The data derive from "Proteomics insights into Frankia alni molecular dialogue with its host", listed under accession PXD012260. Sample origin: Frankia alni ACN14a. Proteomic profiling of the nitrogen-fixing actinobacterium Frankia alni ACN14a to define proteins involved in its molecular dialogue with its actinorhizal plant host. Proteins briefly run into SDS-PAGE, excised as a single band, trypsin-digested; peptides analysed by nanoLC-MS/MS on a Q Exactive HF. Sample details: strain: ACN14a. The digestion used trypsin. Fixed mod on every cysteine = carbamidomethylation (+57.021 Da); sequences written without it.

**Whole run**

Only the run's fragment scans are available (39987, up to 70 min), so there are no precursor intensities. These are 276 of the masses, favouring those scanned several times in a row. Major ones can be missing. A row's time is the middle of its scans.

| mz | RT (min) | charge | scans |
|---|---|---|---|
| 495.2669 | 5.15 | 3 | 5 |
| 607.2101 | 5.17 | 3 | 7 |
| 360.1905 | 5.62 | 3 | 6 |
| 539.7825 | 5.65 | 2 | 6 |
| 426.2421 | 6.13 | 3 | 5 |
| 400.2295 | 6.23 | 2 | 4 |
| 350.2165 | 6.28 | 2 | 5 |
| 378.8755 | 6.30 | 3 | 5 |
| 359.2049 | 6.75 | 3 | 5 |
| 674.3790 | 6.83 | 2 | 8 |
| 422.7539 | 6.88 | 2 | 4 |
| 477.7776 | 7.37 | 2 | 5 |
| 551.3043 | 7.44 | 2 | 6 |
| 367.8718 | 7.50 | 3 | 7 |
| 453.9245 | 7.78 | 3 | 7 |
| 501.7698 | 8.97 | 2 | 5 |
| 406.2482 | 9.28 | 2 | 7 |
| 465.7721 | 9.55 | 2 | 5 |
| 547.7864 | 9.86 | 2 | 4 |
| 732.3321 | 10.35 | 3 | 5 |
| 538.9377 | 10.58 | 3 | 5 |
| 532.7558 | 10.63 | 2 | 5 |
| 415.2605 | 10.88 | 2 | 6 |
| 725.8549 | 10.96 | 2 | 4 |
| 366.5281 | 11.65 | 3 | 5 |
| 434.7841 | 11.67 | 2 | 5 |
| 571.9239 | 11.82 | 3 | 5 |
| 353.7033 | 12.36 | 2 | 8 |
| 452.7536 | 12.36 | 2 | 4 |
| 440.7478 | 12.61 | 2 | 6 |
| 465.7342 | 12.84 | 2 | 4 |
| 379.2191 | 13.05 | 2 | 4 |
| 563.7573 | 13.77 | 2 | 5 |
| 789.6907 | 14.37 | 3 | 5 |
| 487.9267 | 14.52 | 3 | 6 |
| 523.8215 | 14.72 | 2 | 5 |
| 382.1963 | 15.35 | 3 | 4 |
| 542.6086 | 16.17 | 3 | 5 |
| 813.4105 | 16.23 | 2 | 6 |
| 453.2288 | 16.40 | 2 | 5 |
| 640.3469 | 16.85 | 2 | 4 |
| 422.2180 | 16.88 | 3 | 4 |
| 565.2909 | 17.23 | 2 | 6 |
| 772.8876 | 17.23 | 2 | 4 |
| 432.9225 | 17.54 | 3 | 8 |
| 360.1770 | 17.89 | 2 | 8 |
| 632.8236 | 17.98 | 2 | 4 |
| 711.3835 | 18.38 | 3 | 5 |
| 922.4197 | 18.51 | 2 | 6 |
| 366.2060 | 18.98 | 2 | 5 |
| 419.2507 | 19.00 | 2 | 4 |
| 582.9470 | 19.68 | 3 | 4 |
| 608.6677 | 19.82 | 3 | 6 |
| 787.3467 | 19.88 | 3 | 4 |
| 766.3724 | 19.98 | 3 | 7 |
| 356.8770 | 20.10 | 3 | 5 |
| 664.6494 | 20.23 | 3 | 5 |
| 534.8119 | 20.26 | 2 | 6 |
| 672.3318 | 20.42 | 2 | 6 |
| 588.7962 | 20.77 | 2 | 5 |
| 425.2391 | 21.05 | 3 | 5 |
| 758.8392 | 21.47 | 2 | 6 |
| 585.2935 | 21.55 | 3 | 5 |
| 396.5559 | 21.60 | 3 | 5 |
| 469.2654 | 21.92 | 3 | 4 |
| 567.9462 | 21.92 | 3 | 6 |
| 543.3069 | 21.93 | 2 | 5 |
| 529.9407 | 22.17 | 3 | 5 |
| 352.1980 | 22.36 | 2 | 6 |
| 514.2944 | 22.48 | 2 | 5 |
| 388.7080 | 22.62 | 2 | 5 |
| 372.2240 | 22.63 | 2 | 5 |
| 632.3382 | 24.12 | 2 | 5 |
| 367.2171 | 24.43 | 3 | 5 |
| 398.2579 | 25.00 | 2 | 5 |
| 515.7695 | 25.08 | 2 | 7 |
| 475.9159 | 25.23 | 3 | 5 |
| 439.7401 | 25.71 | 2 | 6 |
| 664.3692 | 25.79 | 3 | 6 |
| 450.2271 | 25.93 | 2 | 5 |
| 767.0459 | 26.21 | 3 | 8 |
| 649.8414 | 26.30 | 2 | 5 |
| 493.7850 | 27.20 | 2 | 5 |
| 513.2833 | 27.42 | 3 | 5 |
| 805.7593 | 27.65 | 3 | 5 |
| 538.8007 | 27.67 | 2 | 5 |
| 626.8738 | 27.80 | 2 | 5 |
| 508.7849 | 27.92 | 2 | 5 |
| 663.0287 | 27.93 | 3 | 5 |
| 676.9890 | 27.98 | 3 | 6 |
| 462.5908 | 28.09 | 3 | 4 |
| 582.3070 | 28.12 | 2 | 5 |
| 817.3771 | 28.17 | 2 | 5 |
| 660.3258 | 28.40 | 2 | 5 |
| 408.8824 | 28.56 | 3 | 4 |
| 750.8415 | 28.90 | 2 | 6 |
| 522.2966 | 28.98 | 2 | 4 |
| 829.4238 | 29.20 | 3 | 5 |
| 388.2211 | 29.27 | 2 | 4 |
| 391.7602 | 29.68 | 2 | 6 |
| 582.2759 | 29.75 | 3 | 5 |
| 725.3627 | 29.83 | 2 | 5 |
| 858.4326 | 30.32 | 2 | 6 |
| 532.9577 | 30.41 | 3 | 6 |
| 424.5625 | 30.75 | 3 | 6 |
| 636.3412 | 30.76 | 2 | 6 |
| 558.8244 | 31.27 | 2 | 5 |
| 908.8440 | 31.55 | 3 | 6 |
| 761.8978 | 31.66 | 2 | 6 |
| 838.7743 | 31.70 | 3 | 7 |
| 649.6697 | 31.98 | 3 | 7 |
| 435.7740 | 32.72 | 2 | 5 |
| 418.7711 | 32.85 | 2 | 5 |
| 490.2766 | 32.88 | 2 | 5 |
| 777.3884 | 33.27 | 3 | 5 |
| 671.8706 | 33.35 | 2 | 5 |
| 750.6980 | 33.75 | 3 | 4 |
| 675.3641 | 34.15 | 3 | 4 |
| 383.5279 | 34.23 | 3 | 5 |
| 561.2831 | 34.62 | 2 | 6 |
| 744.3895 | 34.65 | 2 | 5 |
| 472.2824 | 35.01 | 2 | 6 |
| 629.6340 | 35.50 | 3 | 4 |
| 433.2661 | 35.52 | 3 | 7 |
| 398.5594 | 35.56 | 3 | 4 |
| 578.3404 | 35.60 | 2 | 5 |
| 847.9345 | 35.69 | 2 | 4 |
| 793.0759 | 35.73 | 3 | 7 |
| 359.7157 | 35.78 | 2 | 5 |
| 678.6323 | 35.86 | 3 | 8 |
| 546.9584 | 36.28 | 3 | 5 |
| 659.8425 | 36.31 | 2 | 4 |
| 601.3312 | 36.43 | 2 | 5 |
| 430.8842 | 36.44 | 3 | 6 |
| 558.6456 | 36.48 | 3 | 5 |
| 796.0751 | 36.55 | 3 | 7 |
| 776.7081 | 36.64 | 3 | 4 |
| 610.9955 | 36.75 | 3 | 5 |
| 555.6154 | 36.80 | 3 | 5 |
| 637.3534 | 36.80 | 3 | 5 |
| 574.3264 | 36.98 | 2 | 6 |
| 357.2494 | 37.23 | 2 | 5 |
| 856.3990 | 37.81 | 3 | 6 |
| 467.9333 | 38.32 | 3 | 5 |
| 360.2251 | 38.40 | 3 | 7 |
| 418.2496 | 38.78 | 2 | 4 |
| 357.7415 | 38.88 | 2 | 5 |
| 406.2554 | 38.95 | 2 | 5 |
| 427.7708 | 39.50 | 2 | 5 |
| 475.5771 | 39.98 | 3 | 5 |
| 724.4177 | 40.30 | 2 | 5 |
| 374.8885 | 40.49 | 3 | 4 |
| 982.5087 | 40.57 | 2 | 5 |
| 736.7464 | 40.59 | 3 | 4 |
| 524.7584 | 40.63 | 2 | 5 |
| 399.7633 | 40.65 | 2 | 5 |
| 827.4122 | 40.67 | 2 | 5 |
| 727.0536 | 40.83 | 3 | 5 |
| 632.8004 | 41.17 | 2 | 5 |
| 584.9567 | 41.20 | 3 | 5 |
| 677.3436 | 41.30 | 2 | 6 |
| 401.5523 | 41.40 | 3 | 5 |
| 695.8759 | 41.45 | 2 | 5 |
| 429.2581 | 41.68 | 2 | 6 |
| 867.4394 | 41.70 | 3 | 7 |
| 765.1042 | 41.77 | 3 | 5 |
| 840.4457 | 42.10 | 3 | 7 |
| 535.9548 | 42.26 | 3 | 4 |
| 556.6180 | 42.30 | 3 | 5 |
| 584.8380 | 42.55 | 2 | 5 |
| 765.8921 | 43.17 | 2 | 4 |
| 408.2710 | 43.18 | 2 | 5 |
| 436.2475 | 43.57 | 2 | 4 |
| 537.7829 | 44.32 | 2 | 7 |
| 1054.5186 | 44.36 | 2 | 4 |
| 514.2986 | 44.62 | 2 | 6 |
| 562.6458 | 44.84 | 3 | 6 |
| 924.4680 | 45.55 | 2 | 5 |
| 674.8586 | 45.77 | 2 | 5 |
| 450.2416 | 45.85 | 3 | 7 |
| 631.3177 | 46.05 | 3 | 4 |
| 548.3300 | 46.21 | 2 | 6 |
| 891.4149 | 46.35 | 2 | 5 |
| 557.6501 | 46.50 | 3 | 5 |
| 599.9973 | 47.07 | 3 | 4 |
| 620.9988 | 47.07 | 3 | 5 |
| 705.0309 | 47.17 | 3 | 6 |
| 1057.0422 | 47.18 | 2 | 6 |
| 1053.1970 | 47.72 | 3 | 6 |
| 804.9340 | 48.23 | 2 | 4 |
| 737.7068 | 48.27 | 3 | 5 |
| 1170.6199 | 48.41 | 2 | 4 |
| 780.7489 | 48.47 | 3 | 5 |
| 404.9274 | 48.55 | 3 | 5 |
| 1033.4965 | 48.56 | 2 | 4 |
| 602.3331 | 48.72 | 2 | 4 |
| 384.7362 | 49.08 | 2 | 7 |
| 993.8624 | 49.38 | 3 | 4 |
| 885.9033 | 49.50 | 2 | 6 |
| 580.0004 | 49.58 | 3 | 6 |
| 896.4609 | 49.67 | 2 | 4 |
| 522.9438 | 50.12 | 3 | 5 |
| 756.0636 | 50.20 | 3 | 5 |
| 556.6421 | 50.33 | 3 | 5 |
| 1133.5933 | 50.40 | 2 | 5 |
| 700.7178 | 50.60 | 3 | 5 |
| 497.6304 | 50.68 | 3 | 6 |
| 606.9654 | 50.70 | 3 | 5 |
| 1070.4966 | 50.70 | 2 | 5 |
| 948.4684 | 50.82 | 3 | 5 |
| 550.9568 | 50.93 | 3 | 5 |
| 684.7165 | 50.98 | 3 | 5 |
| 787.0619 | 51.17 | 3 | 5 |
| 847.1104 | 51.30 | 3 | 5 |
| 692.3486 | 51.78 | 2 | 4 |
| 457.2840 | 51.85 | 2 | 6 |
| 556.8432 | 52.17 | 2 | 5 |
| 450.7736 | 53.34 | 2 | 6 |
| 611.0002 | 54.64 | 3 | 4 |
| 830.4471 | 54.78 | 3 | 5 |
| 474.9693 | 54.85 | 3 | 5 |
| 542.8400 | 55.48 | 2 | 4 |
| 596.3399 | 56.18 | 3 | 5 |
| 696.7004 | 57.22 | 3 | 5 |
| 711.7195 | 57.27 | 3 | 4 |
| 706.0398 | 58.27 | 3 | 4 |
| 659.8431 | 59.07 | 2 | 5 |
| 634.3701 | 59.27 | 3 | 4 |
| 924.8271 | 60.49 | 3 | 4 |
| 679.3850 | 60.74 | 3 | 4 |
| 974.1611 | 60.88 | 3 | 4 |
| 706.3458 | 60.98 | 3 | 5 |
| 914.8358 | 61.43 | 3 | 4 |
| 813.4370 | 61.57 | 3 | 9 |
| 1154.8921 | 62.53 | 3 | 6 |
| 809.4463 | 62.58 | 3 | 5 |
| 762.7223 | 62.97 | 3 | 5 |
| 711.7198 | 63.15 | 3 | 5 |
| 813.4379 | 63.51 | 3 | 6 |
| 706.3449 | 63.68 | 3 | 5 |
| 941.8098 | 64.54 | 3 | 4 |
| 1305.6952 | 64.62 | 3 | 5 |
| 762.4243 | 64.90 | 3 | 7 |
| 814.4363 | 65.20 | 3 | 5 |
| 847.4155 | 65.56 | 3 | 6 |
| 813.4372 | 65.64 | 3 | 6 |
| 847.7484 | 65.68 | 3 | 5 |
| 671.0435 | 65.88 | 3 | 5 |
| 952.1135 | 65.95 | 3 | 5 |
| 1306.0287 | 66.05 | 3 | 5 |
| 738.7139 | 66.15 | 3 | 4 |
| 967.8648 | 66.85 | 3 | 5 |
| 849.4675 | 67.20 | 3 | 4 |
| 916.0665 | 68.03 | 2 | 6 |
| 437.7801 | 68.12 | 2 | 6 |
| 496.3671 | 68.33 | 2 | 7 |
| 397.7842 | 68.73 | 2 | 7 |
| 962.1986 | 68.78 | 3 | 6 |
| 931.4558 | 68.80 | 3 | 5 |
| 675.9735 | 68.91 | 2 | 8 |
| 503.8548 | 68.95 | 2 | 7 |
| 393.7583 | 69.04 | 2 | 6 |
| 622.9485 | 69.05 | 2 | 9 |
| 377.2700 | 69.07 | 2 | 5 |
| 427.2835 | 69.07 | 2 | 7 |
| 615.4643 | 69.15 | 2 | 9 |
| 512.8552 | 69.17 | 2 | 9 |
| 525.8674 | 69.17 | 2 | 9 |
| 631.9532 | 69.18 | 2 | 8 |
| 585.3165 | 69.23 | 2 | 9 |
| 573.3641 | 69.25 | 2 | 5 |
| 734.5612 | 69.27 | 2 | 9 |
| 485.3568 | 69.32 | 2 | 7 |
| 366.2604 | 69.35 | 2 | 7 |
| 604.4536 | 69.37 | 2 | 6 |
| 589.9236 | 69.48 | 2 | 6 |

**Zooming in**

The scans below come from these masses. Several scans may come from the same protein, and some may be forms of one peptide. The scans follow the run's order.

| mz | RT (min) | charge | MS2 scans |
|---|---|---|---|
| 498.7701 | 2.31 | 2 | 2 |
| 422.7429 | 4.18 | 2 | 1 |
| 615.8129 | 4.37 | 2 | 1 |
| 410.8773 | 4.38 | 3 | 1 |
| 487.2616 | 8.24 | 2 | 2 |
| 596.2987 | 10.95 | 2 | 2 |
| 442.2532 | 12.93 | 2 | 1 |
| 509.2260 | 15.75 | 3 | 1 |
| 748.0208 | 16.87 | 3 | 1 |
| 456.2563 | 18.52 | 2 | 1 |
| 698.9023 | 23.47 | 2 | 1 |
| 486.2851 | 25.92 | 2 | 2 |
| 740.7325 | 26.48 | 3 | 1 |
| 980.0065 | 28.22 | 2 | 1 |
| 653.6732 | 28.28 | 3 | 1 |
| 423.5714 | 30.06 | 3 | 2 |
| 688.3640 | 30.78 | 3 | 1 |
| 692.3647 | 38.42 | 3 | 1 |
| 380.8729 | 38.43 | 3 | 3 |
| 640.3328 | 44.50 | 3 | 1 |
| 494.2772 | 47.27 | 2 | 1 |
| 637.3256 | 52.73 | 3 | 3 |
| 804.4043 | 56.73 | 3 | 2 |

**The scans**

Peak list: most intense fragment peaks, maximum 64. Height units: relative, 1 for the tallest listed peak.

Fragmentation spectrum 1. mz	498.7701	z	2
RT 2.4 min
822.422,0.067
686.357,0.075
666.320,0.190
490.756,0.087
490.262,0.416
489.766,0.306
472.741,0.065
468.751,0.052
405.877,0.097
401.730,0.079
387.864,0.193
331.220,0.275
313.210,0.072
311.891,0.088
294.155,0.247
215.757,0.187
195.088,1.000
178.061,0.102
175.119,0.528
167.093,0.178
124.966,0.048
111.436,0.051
Assignments: y1 +R 175.119, y2 +R 331.220, y6++ 401.730, b2 +GH 195.088, b3 +V 294.155, b6 +KED 666.320, b7 +R 822.422, y2-H2O 313.210, y5-NH3 686.357, a2 167.093, prec-H2O++ 489.766, prec-NH3++ 490.262
Best match: GHVKEDRR (0.99)
From: Small ribosomal subunit protein uS19 (rpsS, Q0RRR7)

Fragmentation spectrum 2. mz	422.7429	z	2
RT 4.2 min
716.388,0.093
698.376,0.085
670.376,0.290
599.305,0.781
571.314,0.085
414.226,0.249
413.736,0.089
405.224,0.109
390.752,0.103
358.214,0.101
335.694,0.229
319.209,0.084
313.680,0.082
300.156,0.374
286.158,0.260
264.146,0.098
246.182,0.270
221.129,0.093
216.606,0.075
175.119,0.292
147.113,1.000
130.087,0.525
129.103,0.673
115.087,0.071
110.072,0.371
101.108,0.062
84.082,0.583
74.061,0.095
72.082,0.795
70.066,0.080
Assignments: y1 +K 147.113, y2 +V 246.182, b3 +TFR 405.224, b5 +GH 599.305, b5++ 300.156, b6 +V 698.376, y1-H2O 129.103, y1-NH3 130.087, a1 74.061, a2 221.129, a5 571.314, a6 670.376, prec-H2O++ 413.736, prec-NH3++ 414.226, V immonium 72.082, K-NH3 immonium 84.082, K immonium 101.108, H immonium 110.072
Best match: TFRGHVK (0.25)
From: Small ribosomal subunit protein uS19 (rpsS, Q0RRR7), if the peptide is right

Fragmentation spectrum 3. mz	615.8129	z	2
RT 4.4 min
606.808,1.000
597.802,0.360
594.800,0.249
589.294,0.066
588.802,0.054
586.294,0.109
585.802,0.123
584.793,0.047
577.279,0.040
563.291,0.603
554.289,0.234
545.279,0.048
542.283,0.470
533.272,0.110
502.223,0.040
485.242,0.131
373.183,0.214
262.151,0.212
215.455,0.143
Assignments: y2 +RS 262.151, b3 +RTD 373.183, b4 +E 502.223, b8++ 485.242, b9++ +R 563.291, b9-H2O++ 554.289, prec-H2O++ 606.808
Best match: RTDEVRPDRS (0.90)
From: Uncharacterized protein (FRAAL1536, Q0RQI2)

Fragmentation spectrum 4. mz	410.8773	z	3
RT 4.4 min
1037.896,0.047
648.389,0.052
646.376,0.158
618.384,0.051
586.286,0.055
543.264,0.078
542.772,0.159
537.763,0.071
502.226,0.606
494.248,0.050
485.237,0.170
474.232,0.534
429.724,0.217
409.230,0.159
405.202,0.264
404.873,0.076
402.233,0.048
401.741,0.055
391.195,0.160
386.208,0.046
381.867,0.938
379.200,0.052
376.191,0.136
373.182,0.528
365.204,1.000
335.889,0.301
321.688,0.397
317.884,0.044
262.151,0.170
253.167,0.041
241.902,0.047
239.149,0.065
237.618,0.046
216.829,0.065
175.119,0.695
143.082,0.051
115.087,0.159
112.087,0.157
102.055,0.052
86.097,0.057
Same neutral mass as scan 3, in a different charge state and at about the same time. Recurring here: that scan's b3, b4, b8++ and y2.
Assignments: y2 +RS 262.151, y4 +PD 474.232, y4++ 237.618, y6++ +VR 365.204, y7++ +E 429.724, y9++ +TD 537.763, b3 +RTD 373.182, b4 +E 502.226, b6++ +VR 379.200, b8++ +PD 485.237, prec-H2O+++ 404.873, prec-NH3+++ 405.202, E immonium 102.055, R-NH3 immonium 112.087
Best match: RTDEVRPDRS (0.99)
From: Uncharacterized protein (FRAAL1536, Q0RQI2)

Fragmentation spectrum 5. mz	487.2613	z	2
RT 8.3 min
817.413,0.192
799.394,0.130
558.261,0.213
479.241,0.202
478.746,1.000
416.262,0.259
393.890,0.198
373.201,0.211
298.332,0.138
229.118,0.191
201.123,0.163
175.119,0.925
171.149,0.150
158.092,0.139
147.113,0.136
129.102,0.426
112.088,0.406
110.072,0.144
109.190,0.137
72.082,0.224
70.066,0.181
Assignments: y1 +R 175.119, y4 +LAG 416.262, y8 817.413, b5 558.261, b8 +LAG 799.394, y1-NH3 158.092, prec-NH3++ 478.746, internal DL-CO 201.123, internal DL 229.118, R-NH3 immonium 112.088
Best match: RQASDLAGR (0.90)
From: Phosphatase (FRAAL2854, Q0RLV6)

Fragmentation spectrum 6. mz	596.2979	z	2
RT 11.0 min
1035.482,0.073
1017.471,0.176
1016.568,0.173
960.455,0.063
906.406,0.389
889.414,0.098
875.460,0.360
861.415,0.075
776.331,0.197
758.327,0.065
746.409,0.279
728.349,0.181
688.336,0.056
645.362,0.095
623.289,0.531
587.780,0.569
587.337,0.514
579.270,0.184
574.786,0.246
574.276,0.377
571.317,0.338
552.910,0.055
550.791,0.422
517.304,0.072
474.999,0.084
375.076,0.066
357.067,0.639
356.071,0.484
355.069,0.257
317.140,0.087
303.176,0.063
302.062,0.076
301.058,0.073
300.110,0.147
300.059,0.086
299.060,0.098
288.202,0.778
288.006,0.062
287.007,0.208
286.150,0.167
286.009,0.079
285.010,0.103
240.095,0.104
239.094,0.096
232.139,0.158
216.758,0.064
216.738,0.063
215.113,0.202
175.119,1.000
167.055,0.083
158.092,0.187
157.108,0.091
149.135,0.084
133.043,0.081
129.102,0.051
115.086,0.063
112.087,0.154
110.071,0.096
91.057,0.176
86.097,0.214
Assignments: y1 +R 175.119, y2 +G 232.139, y3 +A 303.176, y5 +TI 517.304, y7 +AG 645.362, y8 +T 746.409, y9 +E 875.460, b2 +CR 317.140, b7 776.331, b8 +I 889.414, b9 +A 960.455, b10 +G 1017.471, y1-H2O 157.108, y1-NH3 158.092, y2-NH3 215.113, y3-NH3 286.150, b2-NH3 300.110, b7-H2O 758.327, a1 133.043, a8 861.415, prec-NH3++ 587.780, L/I immonium 86.097, R-NH3 immonium 112.087
Best match: CRETAGTIAGR (0.99)
From: Phosphatase (FRAAL2854, Q0RLV6)

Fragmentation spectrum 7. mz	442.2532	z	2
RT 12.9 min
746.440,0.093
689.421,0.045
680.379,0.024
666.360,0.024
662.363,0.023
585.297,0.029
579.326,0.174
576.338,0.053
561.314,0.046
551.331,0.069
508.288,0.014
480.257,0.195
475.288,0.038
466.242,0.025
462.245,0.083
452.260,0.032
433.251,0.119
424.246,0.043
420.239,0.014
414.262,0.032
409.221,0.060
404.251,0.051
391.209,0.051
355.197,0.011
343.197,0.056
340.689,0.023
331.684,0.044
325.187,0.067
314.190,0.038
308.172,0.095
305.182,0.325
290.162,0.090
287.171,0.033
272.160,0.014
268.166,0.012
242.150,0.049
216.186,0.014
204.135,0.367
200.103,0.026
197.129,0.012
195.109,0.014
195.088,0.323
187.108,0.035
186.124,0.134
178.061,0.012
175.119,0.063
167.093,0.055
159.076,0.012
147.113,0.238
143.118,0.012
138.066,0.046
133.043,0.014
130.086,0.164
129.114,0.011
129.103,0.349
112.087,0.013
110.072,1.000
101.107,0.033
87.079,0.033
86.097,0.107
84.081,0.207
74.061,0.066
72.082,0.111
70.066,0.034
Assignments: y1 +K 147.113, y2 +G 204.135, y3 +T 305.182, y4 +V 404.251, y5 +A 475.288, y6 +T 576.338, y7 +L 689.421, y8 +G 746.440, b2 +HG 195.088, b3 +L 308.172, b4 +T 409.221, b5 +A 480.257, b6 +V 579.326, b7 +T 680.379, b7++ 340.689, y1-H2O 129.103, y1-NH3 130.086, y2-H2O 186.124, y2-NH3 187.108, y3-H2O 287.171, b4-H2O 391.209, b5-H2O 462.245, b6-H2O 561.314, b7-H2O 662.363, b7-H2O++ 331.684, a2 167.093, a5 452.260, a6 551.331, prec-H2O++ 433.251, internal TG 159.076, internal GLT 272.160, internal GLTA 343.197, V immonium 72.082, T immonium 74.061, K-NH3 immonium 84.081, L/I immonium 86.097, K immonium 101.107, H immonium 110.072
Best match: HGLTAVTGK (0.99)
From: Phosphatase (FRAAL2854, Q0RLV6)

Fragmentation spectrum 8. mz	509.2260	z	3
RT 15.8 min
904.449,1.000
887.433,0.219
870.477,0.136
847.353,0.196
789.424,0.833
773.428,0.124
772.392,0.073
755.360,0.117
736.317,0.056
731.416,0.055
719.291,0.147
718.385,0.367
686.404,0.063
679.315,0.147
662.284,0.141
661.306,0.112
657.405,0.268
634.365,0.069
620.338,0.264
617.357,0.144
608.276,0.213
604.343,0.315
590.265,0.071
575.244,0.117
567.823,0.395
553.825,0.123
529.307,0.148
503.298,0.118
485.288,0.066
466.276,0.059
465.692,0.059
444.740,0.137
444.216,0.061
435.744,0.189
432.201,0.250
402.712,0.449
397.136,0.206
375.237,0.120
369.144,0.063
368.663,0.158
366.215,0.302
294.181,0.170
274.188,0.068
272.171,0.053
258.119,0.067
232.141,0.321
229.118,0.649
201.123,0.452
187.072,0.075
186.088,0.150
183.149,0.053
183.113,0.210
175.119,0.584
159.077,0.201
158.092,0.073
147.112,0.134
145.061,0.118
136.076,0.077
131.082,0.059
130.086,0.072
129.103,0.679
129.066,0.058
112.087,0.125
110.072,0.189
Assignments: nothing assigned
Best match: none found
Seems to contain ions of: IDANTQTVR, charge 2, m/z 509.27; its peaks: y1 175.119, b2 229.118, y2 274.188, y3 375.237, y4 503.298, y5 604.343, y6 718.385, y7 789.424, y8 904.449

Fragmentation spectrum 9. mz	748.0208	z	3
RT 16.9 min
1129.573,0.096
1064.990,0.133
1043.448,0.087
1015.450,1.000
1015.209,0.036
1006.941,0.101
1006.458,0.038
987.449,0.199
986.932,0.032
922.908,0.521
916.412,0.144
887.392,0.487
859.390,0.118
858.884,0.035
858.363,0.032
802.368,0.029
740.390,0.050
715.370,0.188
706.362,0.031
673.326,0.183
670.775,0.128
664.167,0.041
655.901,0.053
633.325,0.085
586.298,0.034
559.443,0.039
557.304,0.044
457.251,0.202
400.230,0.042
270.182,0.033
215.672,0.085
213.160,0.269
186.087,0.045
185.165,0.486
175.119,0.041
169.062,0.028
Assignments: y1 +R 175.119, y4 +PAG 400.230, y5 +G 457.251, y6 +E 586.298, y7 +S 673.326, y8 +E 802.368, y9 +G 859.390, y10 +G 916.412, y11 +A 987.449, y19++ 858.884, y20++ +G 887.392, y21++ +A 922.908, y22++ +Q 986.932, y23++ +G 1015.450, y24++ +V 1064.990, b2 +LV 213.160, b3 +G 270.182, y23-NH3++ 1006.941, a2 185.165, internal GQ 186.087
Best match: LVGQAGGGRGTEGDAGGESEGPAGR (0.99)
From: Uncharacterized protein (FRAAL6006, Q0RD43)

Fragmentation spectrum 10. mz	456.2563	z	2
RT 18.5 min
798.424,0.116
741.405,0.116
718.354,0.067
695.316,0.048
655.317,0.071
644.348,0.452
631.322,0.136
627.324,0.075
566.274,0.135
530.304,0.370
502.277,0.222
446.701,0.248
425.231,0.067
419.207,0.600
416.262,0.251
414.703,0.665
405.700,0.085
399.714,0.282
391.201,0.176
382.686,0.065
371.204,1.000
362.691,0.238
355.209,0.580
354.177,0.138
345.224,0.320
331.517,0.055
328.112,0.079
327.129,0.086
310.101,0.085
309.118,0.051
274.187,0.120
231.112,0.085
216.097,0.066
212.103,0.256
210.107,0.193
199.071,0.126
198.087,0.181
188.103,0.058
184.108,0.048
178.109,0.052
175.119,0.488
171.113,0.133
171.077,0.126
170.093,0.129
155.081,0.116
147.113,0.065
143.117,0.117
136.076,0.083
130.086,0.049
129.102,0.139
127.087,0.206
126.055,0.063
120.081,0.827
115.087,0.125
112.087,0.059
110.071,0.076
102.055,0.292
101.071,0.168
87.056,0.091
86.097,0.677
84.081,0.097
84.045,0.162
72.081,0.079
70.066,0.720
Assignments: y1 +R 175.119, y2 +V 274.187, y3 +A 345.224, y4 +A 416.262, y5 +N 530.304, y6 +N 644.348, y7 +P 741.405, y7++ 371.204, y8 +G 798.424, y8++ 399.714, b2 +LG 171.113, y6-NH3 627.324, y7-NH3++ 362.691, y8-NH3++ 391.201, a2 143.117, internal GP-CO 127.087, internal GP 155.081, internal PN-CO 184.108, internal PN 212.103, P immonium 70.066, V immonium 72.081, L/I immonium 86.097, N immonium 87.056, R-NH3 immonium 112.087
Best match: LGPNNAAVR (0.99)
From: RDD domain-containing protein (FRAAL0013, Q0RUQ1)

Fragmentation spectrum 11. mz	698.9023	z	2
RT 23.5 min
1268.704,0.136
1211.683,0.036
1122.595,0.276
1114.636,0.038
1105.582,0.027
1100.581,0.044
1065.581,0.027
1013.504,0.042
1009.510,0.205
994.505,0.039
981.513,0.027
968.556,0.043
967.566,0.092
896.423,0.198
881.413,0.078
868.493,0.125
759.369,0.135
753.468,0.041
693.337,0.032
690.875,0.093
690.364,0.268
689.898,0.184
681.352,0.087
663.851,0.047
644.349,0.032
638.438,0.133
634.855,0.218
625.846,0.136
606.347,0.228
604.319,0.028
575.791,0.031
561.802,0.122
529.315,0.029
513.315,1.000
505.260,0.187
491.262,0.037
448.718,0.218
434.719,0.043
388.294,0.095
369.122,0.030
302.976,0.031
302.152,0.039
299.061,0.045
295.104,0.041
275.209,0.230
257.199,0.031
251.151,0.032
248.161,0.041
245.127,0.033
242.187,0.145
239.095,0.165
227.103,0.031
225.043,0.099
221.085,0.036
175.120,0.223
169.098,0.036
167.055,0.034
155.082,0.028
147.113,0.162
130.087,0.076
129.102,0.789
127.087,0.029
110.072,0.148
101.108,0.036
Assignments: y1 +K 147.113, y2 +K 275.209, y3 +L 388.294, y5 +HL 638.438, y6 +D 753.468, y7 +D 868.493, y8 +V 967.566, y9 +F 1114.636, y10 +P 1211.683, y10++ 606.347, y11 +G 1268.704, y11++ 634.855, b5 529.315, b6 +D 644.349, b7 +D 759.369, b8 +H 896.423, b8++ 448.718, b9 +L 1009.510, b9++ 505.260, b10 +L 1122.595, b10++ 561.802, b11++ +K 625.846, y1-H2O 129.102, y1-NH3 130.087, y2-H2O 257.199, b2-NH3 169.098, b10-NH3 1105.582, a1 101.108, a9 981.513, prec-H2O++ 689.898, internal GP-CO 127.087, internal GP 155.082, internal LK 242.187, internal PF 245.127, internal HL 251.151, internal GPF 302.152, H immonium 110.072
Best match: KGPFVDDHLLKK (0.99)
From: Small ribosomal subunit protein uS19 (rpsS, Q0RRR7)

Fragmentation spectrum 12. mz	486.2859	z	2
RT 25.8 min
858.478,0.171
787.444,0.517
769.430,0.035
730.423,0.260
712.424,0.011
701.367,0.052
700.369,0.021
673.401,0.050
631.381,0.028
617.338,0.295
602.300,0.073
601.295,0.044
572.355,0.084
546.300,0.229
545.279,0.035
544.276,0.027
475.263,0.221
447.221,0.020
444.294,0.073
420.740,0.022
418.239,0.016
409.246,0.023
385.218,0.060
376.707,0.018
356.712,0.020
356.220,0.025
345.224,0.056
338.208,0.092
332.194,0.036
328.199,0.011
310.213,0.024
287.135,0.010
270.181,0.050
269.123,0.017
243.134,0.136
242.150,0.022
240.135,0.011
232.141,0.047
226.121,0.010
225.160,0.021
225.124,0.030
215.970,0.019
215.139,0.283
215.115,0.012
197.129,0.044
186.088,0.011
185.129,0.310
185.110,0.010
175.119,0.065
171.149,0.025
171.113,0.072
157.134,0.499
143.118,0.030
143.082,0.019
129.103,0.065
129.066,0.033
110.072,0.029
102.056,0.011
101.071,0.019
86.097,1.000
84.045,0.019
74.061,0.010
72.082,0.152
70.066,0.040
Assignments: y2 +RG 232.141, y3 +L 345.224, y4 +V 444.294, y5 +Q 572.355, y6 +T 673.401, y7 +G 730.423, y8 +G 787.444, y9 +A 858.478, b2 +LA 185.129, b3 +G 242.150, y2-NH3 215.115, y3-NH3 328.199, y7-H2O++ 356.712, y8-H2O 769.430, y8-H2O++ 385.218, y9-H2O++ 420.740, a2 157.134, internal AG 129.066, internal AGG 186.088, internal GTQ-H2O 269.123, internal GTQ 287.135, V immonium 72.082, T immonium 74.061, Q-NH3 immonium 84.045, L/I immonium 86.097, Q immonium 101.071
Best match: LAGGTQVLRG (0.99)
From: RDD domain-containing protein (FRAAL0013, Q0RUQ1)

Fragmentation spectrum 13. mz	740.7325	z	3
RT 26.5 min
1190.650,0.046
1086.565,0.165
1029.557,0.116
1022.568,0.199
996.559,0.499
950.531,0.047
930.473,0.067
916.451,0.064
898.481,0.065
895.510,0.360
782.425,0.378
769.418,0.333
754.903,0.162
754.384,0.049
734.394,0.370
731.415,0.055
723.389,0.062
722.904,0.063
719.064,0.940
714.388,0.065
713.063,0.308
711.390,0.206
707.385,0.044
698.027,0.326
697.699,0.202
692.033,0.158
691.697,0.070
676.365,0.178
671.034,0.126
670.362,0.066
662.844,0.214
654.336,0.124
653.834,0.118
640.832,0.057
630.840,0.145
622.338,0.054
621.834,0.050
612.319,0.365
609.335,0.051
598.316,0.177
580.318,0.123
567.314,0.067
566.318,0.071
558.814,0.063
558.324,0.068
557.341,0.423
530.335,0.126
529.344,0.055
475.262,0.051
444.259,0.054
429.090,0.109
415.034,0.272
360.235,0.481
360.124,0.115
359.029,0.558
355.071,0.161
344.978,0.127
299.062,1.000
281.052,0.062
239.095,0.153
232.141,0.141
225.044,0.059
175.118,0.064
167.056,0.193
Assignments: y3 +GRK 360.235, y4 +D 475.262, y5 +H 612.319, y6 +V 711.390, y7 +A 782.425, y8 +I 895.510, y9 +T 996.559, y10++ +H 567.314, y11 +G 1190.650, b4 444.259, b5 +I 557.341, b7 +PD 769.418, b8 +M[Oxidation] 916.451, b9 +L 1029.557, b10 +G 1086.565, b12++ +HT 662.844, b14++ +IA 754.903, b17++ +VHD 930.473, b10-CH4SO 1022.568, b12-H2O++ 653.834, b12-NH3++ 654.336, a5 529.344, prec-CH4SO+++ 719.064, prec-H2O+++ 734.394, internal PDM[Oxidation] 360.124
Best match: RSTVIPDM[Oxidation]LGHTIAVHDGRK at M+1 (0.99)
From: Small ribosomal subunit protein uS19 (rpsS, Q0RRR7)

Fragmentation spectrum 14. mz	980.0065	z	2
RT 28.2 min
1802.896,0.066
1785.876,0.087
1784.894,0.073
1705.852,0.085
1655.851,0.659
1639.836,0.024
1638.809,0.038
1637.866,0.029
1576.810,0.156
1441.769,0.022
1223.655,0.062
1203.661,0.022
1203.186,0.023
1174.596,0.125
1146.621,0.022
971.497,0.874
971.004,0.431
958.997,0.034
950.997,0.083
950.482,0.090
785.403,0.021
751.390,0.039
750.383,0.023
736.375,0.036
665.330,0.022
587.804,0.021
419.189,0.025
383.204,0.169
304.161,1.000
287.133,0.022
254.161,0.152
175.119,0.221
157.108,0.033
Assignments: y1 +R 175.119, y2 +E 304.161, y3 +D 419.189, y16 1576.810, y17 +E 1705.852, y18 +P 1802.896, b2 +RP 254.161, b3 +E 383.204, b7 736.375, b12 1174.596, b12++ 587.804, b17 1655.851, b18 +E 1784.894, y1-H2O 157.108, y2-NH3 287.133, y15-H2O++ 751.390, y18-NH3 1785.876, prec-H2O++ 971.004, prec-NH3++ 971.497
Best match: RPEGPQAPGGVQPVAVDER (0.99)
From: Phosphatase (FRAAL2854, Q0RLV6)

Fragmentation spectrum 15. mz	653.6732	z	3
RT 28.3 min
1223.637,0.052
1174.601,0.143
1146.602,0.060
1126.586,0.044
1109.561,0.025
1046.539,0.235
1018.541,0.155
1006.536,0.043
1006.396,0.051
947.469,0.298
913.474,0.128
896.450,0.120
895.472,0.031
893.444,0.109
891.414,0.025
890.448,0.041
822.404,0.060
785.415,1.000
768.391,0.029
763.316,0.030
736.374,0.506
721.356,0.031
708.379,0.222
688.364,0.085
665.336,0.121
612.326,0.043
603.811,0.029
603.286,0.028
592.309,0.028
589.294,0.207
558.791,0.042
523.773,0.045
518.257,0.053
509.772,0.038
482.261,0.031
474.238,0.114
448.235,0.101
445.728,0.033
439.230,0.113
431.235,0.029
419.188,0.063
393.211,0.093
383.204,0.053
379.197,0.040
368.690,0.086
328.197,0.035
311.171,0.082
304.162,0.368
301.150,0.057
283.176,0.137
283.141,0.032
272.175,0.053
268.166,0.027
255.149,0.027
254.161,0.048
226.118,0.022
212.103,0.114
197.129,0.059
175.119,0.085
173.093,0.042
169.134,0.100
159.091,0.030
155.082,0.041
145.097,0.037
Same neutral mass as scan 14, in a different charge state and at about the same time. The peaks in common include that scan's b2, b3, b7, b12, y1, y2 and y3.
Assignments: y1 +R 175.119, y2 +E 304.162, y3 +D 419.188, y4 +V 518.257, y5 +A 589.294, y6 +V 688.364, y7 +P 785.415, y7++ 393.211, y8 +Q 913.474, y11 +GGV 1126.586, y12 +P 1223.637, y12++ 612.326, b2 +RP 254.161, b3 +E 383.204, b6 +GPQ 665.336, b7 +A 736.374, b7++ 368.690, b9 +PG 890.448, b9++ 445.728, b10 +G 947.469, b10++ 474.238, b11 +V 1046.539, b11++ 523.773, b12 +Q 1174.601, y7-NH3 768.391, y8-NH3 896.450, y8-H2O++ 448.235, y11-NH3 1109.561, y12-NH3++ 603.811, y18-NH3++ 893.444, b4-NH3++ 212.103, a7 708.379, a11 1018.541, a12 1146.602, internal GP 155.082, internal PV-CO 169.134, internal PV 197.129, internal PQ 226.118, internal PVA 268.166, internal GPQ 283.141, internal PGGV 311.171, internal PGGVQ 439.230, internal PVAVD 482.261
Best match: RPEGPQAPGGVQPVAVDER (0.99)
From: Phosphatase (FRAAL2854, Q0RLV6)

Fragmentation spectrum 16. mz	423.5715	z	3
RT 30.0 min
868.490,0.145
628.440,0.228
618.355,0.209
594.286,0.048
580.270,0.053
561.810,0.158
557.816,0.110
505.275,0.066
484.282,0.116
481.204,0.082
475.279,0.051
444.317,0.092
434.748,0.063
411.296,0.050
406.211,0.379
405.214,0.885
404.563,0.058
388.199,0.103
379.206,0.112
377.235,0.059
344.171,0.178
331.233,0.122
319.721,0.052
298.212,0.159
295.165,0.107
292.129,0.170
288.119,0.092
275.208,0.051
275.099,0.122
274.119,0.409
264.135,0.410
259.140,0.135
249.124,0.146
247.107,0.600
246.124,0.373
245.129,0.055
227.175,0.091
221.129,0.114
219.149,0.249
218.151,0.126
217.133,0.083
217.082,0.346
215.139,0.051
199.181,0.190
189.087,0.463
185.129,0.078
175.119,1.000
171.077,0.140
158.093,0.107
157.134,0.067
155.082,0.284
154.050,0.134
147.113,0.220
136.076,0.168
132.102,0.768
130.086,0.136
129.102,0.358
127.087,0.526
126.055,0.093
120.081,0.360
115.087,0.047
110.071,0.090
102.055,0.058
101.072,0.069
Against scan 11, the neutral mass is about 128.10 Da lighter. Shared peaks include scan 11's y1, y2 and y7.
Assignments: y1 +K 147.113, y2 +K 275.208, y5++ +HLL 319.721, y6++ +D 377.235, y7 +D 868.490, y7++ 434.748, y8++ +V 484.282, y9++ +F 557.816, y10+++ +P 404.563, b2 +GP 155.082, y1-H2O 129.102, y1-NH3 130.086, y8-H2O++ 475.279, a2 127.087, H immonium 110.071, F immonium 120.081
Best match: GPFVDDHLLKK (0.99)
From: Small ribosomal subunit protein uS19 (rpsS, Q0RRR7)
Apparently also in the isolation window: SEAIIIAK, charge 2, m/z 422.76; its peaks: b2 217.082, y2 218.151, b3 288.119, y3 331.233, y4 444.317, y6 628.440

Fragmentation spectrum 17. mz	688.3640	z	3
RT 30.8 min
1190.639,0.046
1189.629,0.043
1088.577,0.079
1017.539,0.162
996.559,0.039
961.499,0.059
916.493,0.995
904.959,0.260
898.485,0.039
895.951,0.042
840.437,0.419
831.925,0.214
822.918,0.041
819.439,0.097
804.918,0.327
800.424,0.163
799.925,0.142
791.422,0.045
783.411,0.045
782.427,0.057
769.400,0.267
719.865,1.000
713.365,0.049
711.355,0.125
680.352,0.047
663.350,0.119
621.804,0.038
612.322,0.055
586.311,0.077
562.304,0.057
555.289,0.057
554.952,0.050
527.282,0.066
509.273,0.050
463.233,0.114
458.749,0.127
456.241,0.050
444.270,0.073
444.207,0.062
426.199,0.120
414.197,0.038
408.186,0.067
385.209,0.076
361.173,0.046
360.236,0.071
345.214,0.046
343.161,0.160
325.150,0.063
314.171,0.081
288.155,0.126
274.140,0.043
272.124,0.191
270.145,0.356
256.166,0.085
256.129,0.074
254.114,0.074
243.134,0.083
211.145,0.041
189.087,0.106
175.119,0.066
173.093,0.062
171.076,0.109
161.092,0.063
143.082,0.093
Assignments: y3 +GRK 360.236, y5 +HD 612.322, y7 +AV 782.427, y9 +TI 996.559, y11 +GH 1190.639, y15++ 831.925, b2 +ST 189.087, b3 +V 288.155, y15-CH4SO++ 799.925, y15-H2O++ 822.918, b2-H2O 171.076, b3-H2O 270.145, a2 161.092, y15-CH4SO++ 13C 800.424
Best match: STVIPDM[Oxidation]LGHTIAVHDGRK (0.99)
From: Small ribosomal subunit protein uS19 (rpsS, Q0RRR7)
Apparently also in the isolation window: TSTATPGVTVGAMGK, charge 2, m/z 689.36; its peaks: b4 361.173, y5 463.233, y6 562.304, y7 663.350, y9 819.439, y10 916.493, y11 1017.539, y12 1088.577, y13 1189.629

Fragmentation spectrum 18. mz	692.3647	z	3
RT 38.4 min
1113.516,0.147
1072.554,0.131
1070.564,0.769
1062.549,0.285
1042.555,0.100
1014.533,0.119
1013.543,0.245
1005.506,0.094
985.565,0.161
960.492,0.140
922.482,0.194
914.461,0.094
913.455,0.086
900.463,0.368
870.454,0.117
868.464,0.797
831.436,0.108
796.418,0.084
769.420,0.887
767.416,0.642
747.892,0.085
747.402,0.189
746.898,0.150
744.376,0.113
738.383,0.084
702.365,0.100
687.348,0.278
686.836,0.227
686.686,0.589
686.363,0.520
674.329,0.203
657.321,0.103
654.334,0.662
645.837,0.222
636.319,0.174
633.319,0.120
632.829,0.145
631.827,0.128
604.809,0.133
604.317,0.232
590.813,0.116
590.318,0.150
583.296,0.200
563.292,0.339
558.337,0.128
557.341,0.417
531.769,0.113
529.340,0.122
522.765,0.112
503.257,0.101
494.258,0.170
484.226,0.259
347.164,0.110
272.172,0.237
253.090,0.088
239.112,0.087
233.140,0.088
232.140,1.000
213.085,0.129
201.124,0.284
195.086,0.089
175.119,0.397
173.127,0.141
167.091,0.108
Assignments: y1 +R 175.119, y2 +G 232.140, y3 +D 347.164, y4 +H 484.226, y5 +V 583.296, y6 +A 654.334, y7 +I 767.416, y8 +T 868.464, y9++ +H 503.257, y10 +G 1062.549, y10++ 531.769, b5 557.341, b7 +PD 769.420, b8 +M 900.463, b9 +L 1013.543, b10 +G 1070.564, b11++ +H 604.317, b14++ +TIA 746.898, b17++ +VHD 922.482, y6-H2O 636.319, y9-H2O++ 494.258, y10-H2O++ 522.765, b12-H2O++ 645.837, b13-H2O++ 702.365, b14-NH3++ 738.383, prec-H2O+++ 686.363, prec-NH3+++ 686.686, internal GH-CO 167.091, internal TV-CO 173.127, internal GH 195.086, internal TV 201.124, internal PD 213.085, internal HT 239.112, b14++ 13C 747.402
Best match: RSTVIPDMLGHTIAVHDGR (0.99)
From: Small ribosomal subunit protein uS19 (rpsS, Q0RRR7)

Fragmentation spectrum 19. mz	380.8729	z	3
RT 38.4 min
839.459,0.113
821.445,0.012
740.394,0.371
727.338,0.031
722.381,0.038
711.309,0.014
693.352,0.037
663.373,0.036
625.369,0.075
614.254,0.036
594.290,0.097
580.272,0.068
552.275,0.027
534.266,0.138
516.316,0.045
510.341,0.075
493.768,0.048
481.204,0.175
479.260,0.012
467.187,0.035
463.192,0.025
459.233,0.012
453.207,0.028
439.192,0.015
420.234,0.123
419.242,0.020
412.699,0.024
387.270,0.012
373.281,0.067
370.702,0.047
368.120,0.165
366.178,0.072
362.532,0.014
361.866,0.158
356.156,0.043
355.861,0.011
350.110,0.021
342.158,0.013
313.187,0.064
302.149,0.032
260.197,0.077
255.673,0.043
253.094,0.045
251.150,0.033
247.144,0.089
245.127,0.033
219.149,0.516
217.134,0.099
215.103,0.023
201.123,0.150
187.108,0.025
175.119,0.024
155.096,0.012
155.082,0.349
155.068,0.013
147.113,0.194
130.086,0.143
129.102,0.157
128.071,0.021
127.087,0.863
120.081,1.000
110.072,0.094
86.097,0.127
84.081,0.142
Compared with scan 16, this peptide measures about 128.10 Da lighter. The peaks in common include scan 16's b2 and y1. Moved by the same mass, divided by the ion's charge: that scan's y5++ to 255.673 (y4++ here), y6++ to 313.187 (y5++ here), y7 to 740.394 (y6 here), y7++ to 370.702 (y6++ here), y8++ to 420.234 (y7++ here).
Assignments: y1 +K 147.113, y2 +L 260.197, y3 +L 373.281, y4 +H 510.341, y4++ 255.673, y5 +D 625.369, y5++ 313.187, y6 +D 740.394, y6++ 370.702, y7 +V 839.459, y7++ 420.234, y8++ +F 493.768, y9+++ +P 361.866, b2 +GP 155.082, b3 +F 302.149, y1-H2O 129.102, y1-NH3 130.086, y6-H2O 722.381, y7-H2O 821.445, a2 127.087, internal VD-CO 187.108, internal VD 215.103, internal PF-CO 217.134, internal FV-CO 219.149, internal PF 245.127, internal FV 247.144, internal HL 251.150, internal DH 253.094, internal DHL 366.178, internal DDH 368.120, internal VDDH 467.187, internal DHLL 479.260, internal DDHL 481.204, internal PFVDDH 711.309, K-NH3 immonium 84.081, L/I immonium 86.097, H immonium 110.072, F immonium 120.081
Best match: GPFVDDHLLK (0.99)
From: Small ribosomal subunit protein uS19 (rpsS, Q0RRR7)

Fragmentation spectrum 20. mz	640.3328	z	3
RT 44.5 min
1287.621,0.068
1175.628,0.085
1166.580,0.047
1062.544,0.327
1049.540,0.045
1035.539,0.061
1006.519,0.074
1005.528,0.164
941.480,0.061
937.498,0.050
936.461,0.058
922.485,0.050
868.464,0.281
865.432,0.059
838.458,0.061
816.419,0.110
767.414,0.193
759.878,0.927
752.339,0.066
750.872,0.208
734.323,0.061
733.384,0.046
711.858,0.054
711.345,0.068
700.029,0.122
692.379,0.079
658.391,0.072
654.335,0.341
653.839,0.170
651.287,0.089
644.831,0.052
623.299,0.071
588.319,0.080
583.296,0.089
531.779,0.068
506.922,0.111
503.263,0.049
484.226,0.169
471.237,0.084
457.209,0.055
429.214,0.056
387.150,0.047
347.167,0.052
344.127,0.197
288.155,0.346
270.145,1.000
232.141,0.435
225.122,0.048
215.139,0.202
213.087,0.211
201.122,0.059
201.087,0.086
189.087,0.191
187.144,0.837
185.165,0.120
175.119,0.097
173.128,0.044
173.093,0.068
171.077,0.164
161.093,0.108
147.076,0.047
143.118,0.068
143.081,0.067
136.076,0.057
Compared with scan 18, this peptide measures about 156.10 Da lighter. The peaks in common include scan 18's y4, y5, y6, y7, y8, y9++, y10 and y10++.
Assignments: y1 +R 175.119, y2 +G 232.141, y3 +D 347.167, y4 +H 484.226, y5 +V 583.296, y6 +A 654.335, y7 +I 767.414, y8 +T 868.464, y9 +H 1005.528, y9++ 503.263, y10 +G 1062.544, y10++ 531.779, y11 +L 1175.628, y11++ 588.319, y12++ +M 653.839, y13++ +D 711.345, y14++ +P 759.878, y15++ +I 816.419, b2 +ST 189.087, b3 +V 288.155, y12-H2O++ 644.831, y14-H2O++ 750.872, b2-H2O 171.077, b3-H2O 270.145, a2 161.093, internal TV-CO 173.128, internal TI-CO 187.144, internal TV 201.122, internal PD 213.087, internal TI 215.139, internal PDM 344.127, internal IPDM 457.209
Best match: STVIPDMLGHTIAVHDGR (0.99)
From: Small ribosomal subunit protein uS19 (rpsS, Q0RRR7)

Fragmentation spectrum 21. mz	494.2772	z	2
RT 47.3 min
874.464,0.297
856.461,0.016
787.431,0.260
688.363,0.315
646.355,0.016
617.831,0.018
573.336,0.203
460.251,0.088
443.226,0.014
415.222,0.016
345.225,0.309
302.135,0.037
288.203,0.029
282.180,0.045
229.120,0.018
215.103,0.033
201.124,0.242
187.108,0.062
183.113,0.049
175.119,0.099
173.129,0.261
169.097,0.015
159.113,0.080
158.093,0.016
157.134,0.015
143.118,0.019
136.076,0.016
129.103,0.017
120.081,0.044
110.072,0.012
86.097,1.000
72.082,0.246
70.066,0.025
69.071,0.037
Assignments: y1 +R 175.119, y2 +L 288.203, y3 +G 345.225, y4 +D 460.251, y5 +L 573.336, y6 +D 688.363, y7 +V 787.431, y8 +S 874.464, b2 +IS 201.124, b4 +VD 415.222, y1-NH3 158.093, y4-NH3 443.226, y8-H2O 856.461, b2-H2O 183.113, b3-H2O 282.180, a2 173.129, internal SV-CO 159.113, internal SV-H2O 169.097, internal SV 187.108, internal VD 215.103, internal DL 229.120, internal SVD 302.135, V immonium 72.082, L/I immonium 86.097
Best match: ISVDLDGLR (0.99)
From: Uncharacterized protein (FRAAL1536, Q0RQI2)

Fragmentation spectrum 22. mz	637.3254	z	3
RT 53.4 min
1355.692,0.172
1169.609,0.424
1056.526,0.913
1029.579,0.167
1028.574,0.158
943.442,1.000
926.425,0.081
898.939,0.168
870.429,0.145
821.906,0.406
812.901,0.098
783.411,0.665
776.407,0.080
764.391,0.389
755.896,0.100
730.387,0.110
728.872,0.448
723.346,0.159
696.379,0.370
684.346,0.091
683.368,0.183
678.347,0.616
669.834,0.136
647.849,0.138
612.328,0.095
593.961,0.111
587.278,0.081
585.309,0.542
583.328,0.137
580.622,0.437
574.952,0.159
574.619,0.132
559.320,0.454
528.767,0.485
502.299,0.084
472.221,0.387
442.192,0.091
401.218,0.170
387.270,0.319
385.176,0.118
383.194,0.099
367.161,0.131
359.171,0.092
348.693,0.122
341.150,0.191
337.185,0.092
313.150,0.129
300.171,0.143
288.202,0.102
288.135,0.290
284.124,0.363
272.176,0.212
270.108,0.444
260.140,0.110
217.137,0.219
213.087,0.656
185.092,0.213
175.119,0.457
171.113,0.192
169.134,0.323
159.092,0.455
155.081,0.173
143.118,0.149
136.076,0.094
Assignments: y1 +R 175.119, y2 +I 288.202, y3 +V 387.270, y4 +D 502.299, y5 +G 559.320, y6 +H 696.379, y6++ 348.693, y7 +S 783.411, y8 +C 943.442, y8++ 472.221, y9 +L 1056.526, y9++ 528.767, y10 +L 1169.609, y10++ 585.309, y11 +W 1355.692, y11++ 678.347, y12++ +T 728.872, y13++ +A 764.391, y14++ +D 821.906, y15++ +P 870.429, y15+++ 580.622, y16++ +G 898.939, b2 +LG 171.113, b4 +PD 383.194, y11-NH3++ 669.834, y14-H2O++ 812.901, b7-H2O 723.346, a2 143.118, internal GP 155.081, internal PD-CO 185.092, internal PD 213.087, internal TW-CO 260.140, internal GPD 270.108, internal WL-CO 272.176, internal PDA 284.124, internal TW 288.135, internal WL 300.171, internal ATW 359.171, internal TWL 401.218, W immonium 159.092
Best match: LGPDATWLLCSHGDVIR (0.99)
From: Phosphatase (FRAAL2854, Q0RLV6)

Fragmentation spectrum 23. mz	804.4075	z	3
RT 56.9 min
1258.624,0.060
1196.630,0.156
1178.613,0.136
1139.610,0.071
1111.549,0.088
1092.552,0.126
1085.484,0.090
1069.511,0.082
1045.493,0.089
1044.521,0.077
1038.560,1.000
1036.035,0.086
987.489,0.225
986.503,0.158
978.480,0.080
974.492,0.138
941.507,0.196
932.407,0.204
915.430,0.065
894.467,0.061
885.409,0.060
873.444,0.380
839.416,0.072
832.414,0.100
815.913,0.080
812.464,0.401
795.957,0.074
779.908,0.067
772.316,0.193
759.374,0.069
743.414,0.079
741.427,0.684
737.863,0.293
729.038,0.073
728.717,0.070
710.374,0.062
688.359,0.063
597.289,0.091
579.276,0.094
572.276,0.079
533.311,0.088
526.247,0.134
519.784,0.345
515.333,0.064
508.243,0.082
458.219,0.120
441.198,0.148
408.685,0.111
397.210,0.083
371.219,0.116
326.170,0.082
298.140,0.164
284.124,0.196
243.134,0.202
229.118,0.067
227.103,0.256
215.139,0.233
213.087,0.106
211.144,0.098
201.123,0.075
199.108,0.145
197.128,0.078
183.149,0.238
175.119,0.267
Assignments: y1 +R 175.119, y5 533.311, y9 873.444, y10 +T 974.492, y11 +H 1111.549, y12 +F 1258.624, y15++ +TSA 759.374, y16++ +L 815.913, y19++ +DDI 987.489, y21++ +PI 1092.552, y19-H2O++ 978.480, b14-H2O++ 710.374
Best match: AGVPIDDILTSAFHTPAGDGTSLR (0.90)
From: Uncharacterized protein (FRAAL6006, Q0RD43)
Apparently also in the isolation window: ELAPDALEM[Oxidation]DLGTPEAPEQLVR, charge 3, m/z 804.07; its peaks: b2 243.134, y4 515.333, b6 597.289, y6 741.427, y7 812.464, b8 839.416, y8 941.507, y9 1038.560, y10 1139.610, y11 1196.630

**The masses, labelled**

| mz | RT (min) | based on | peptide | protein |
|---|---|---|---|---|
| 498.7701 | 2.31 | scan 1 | GHVKEDRR | rpsS |
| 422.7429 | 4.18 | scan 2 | TFRGHVK (only a guess) | rpsS, if the peptide is right |
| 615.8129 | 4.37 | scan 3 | RTDEVRPDRS | Uncharacterized protein (Q0RQI2) |
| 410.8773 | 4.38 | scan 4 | RTDEVRPDRS | Uncharacterized protein (Q0RQI2) |
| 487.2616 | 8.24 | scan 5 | RQASDLAGR | Phosphatase (Q0RLV6) |
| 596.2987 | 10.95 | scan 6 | CRETAGTIAGR | Phosphatase (Q0RLV6) |
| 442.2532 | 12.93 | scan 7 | HGLTAVTGK | Phosphatase (Q0RLV6) |
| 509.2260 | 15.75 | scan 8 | not assigned | - |
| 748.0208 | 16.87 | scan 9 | LVGQAGGGRGTEGDAGGESEGPAGR | Uncharacterized protein (Q0RD43) |
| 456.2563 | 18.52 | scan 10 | LGPNNAAVR | RDD domain-containing protein (Q0RUQ1) |
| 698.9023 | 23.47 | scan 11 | KGPFVDDHLLKK | rpsS |
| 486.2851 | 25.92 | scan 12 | LAGGTQVLRG | RDD domain-containing protein (Q0RUQ1) |
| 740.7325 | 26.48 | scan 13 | RSTVIPDM[Oxidation]LGHTIAVHDGRK at M+1 | rpsS |
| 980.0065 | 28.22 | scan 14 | RPEGPQAPGGVQPVAVDER | Phosphatase (Q0RLV6) |
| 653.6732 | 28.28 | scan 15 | RPEGPQAPGGVQPVAVDER | Phosphatase (Q0RLV6) |
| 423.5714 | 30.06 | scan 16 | GPFVDDHLLKK | rpsS |
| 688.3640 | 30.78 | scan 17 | STVIPDM[Oxidation]LGHTIAVHDGRK | rpsS |
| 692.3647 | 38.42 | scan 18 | RSTVIPDMLGHTIAVHDGR | rpsS |
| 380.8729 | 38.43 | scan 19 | GPFVDDHLLK | rpsS |
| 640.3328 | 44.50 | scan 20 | STVIPDMLGHTIAVHDGR | rpsS |
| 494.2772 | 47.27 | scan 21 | ISVDLDGLR | Uncharacterized protein (Q0RQI2) |
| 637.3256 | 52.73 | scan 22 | LGPDATWLLCSHGDVIR | Phosphatase (Q0RLV6) |
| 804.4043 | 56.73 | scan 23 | AGVPIDDILTSAFHTPAGDGTSLR | Uncharacterized protein (Q0RD43) |

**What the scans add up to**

- Scans 1, 11, 13, 16, 17, 18, 19 and 20: 8 peptides of Small ribosomal subunit protein uS19 (rpsS, Q0RRR7). These scans cover residues 7-18, 37-56 and 82-89 of its 93 residues. Scan 2 may belong here too.
- Scans 3, 4 and 21: 2 peptides of Uncharacterized protein (FRAAL1536, Q0RQI2). These scans cover residues 5-13 and 211-220 of its 220 residues.
- Scans 5, 6, 7, 14, 15 and 22: 5 peptides of Phosphatase (FRAAL2854, Q0RLV6). These scans cover residues 9-17, 34-42, 59-88 and 149-165 of its 274 residues.
- Scans 9 and 23: 2 peptides of Uncharacterized protein (FRAAL6006, Q0RD43). These scans cover residues 122-145 and 299-323 of its 334 residues.
- Scans 10 and 12: 2 peptides of RDD domain-containing protein (FRAAL0013, Q0RUQ1). These scans cover residues 151-159 and 200-209 of its 209 residues.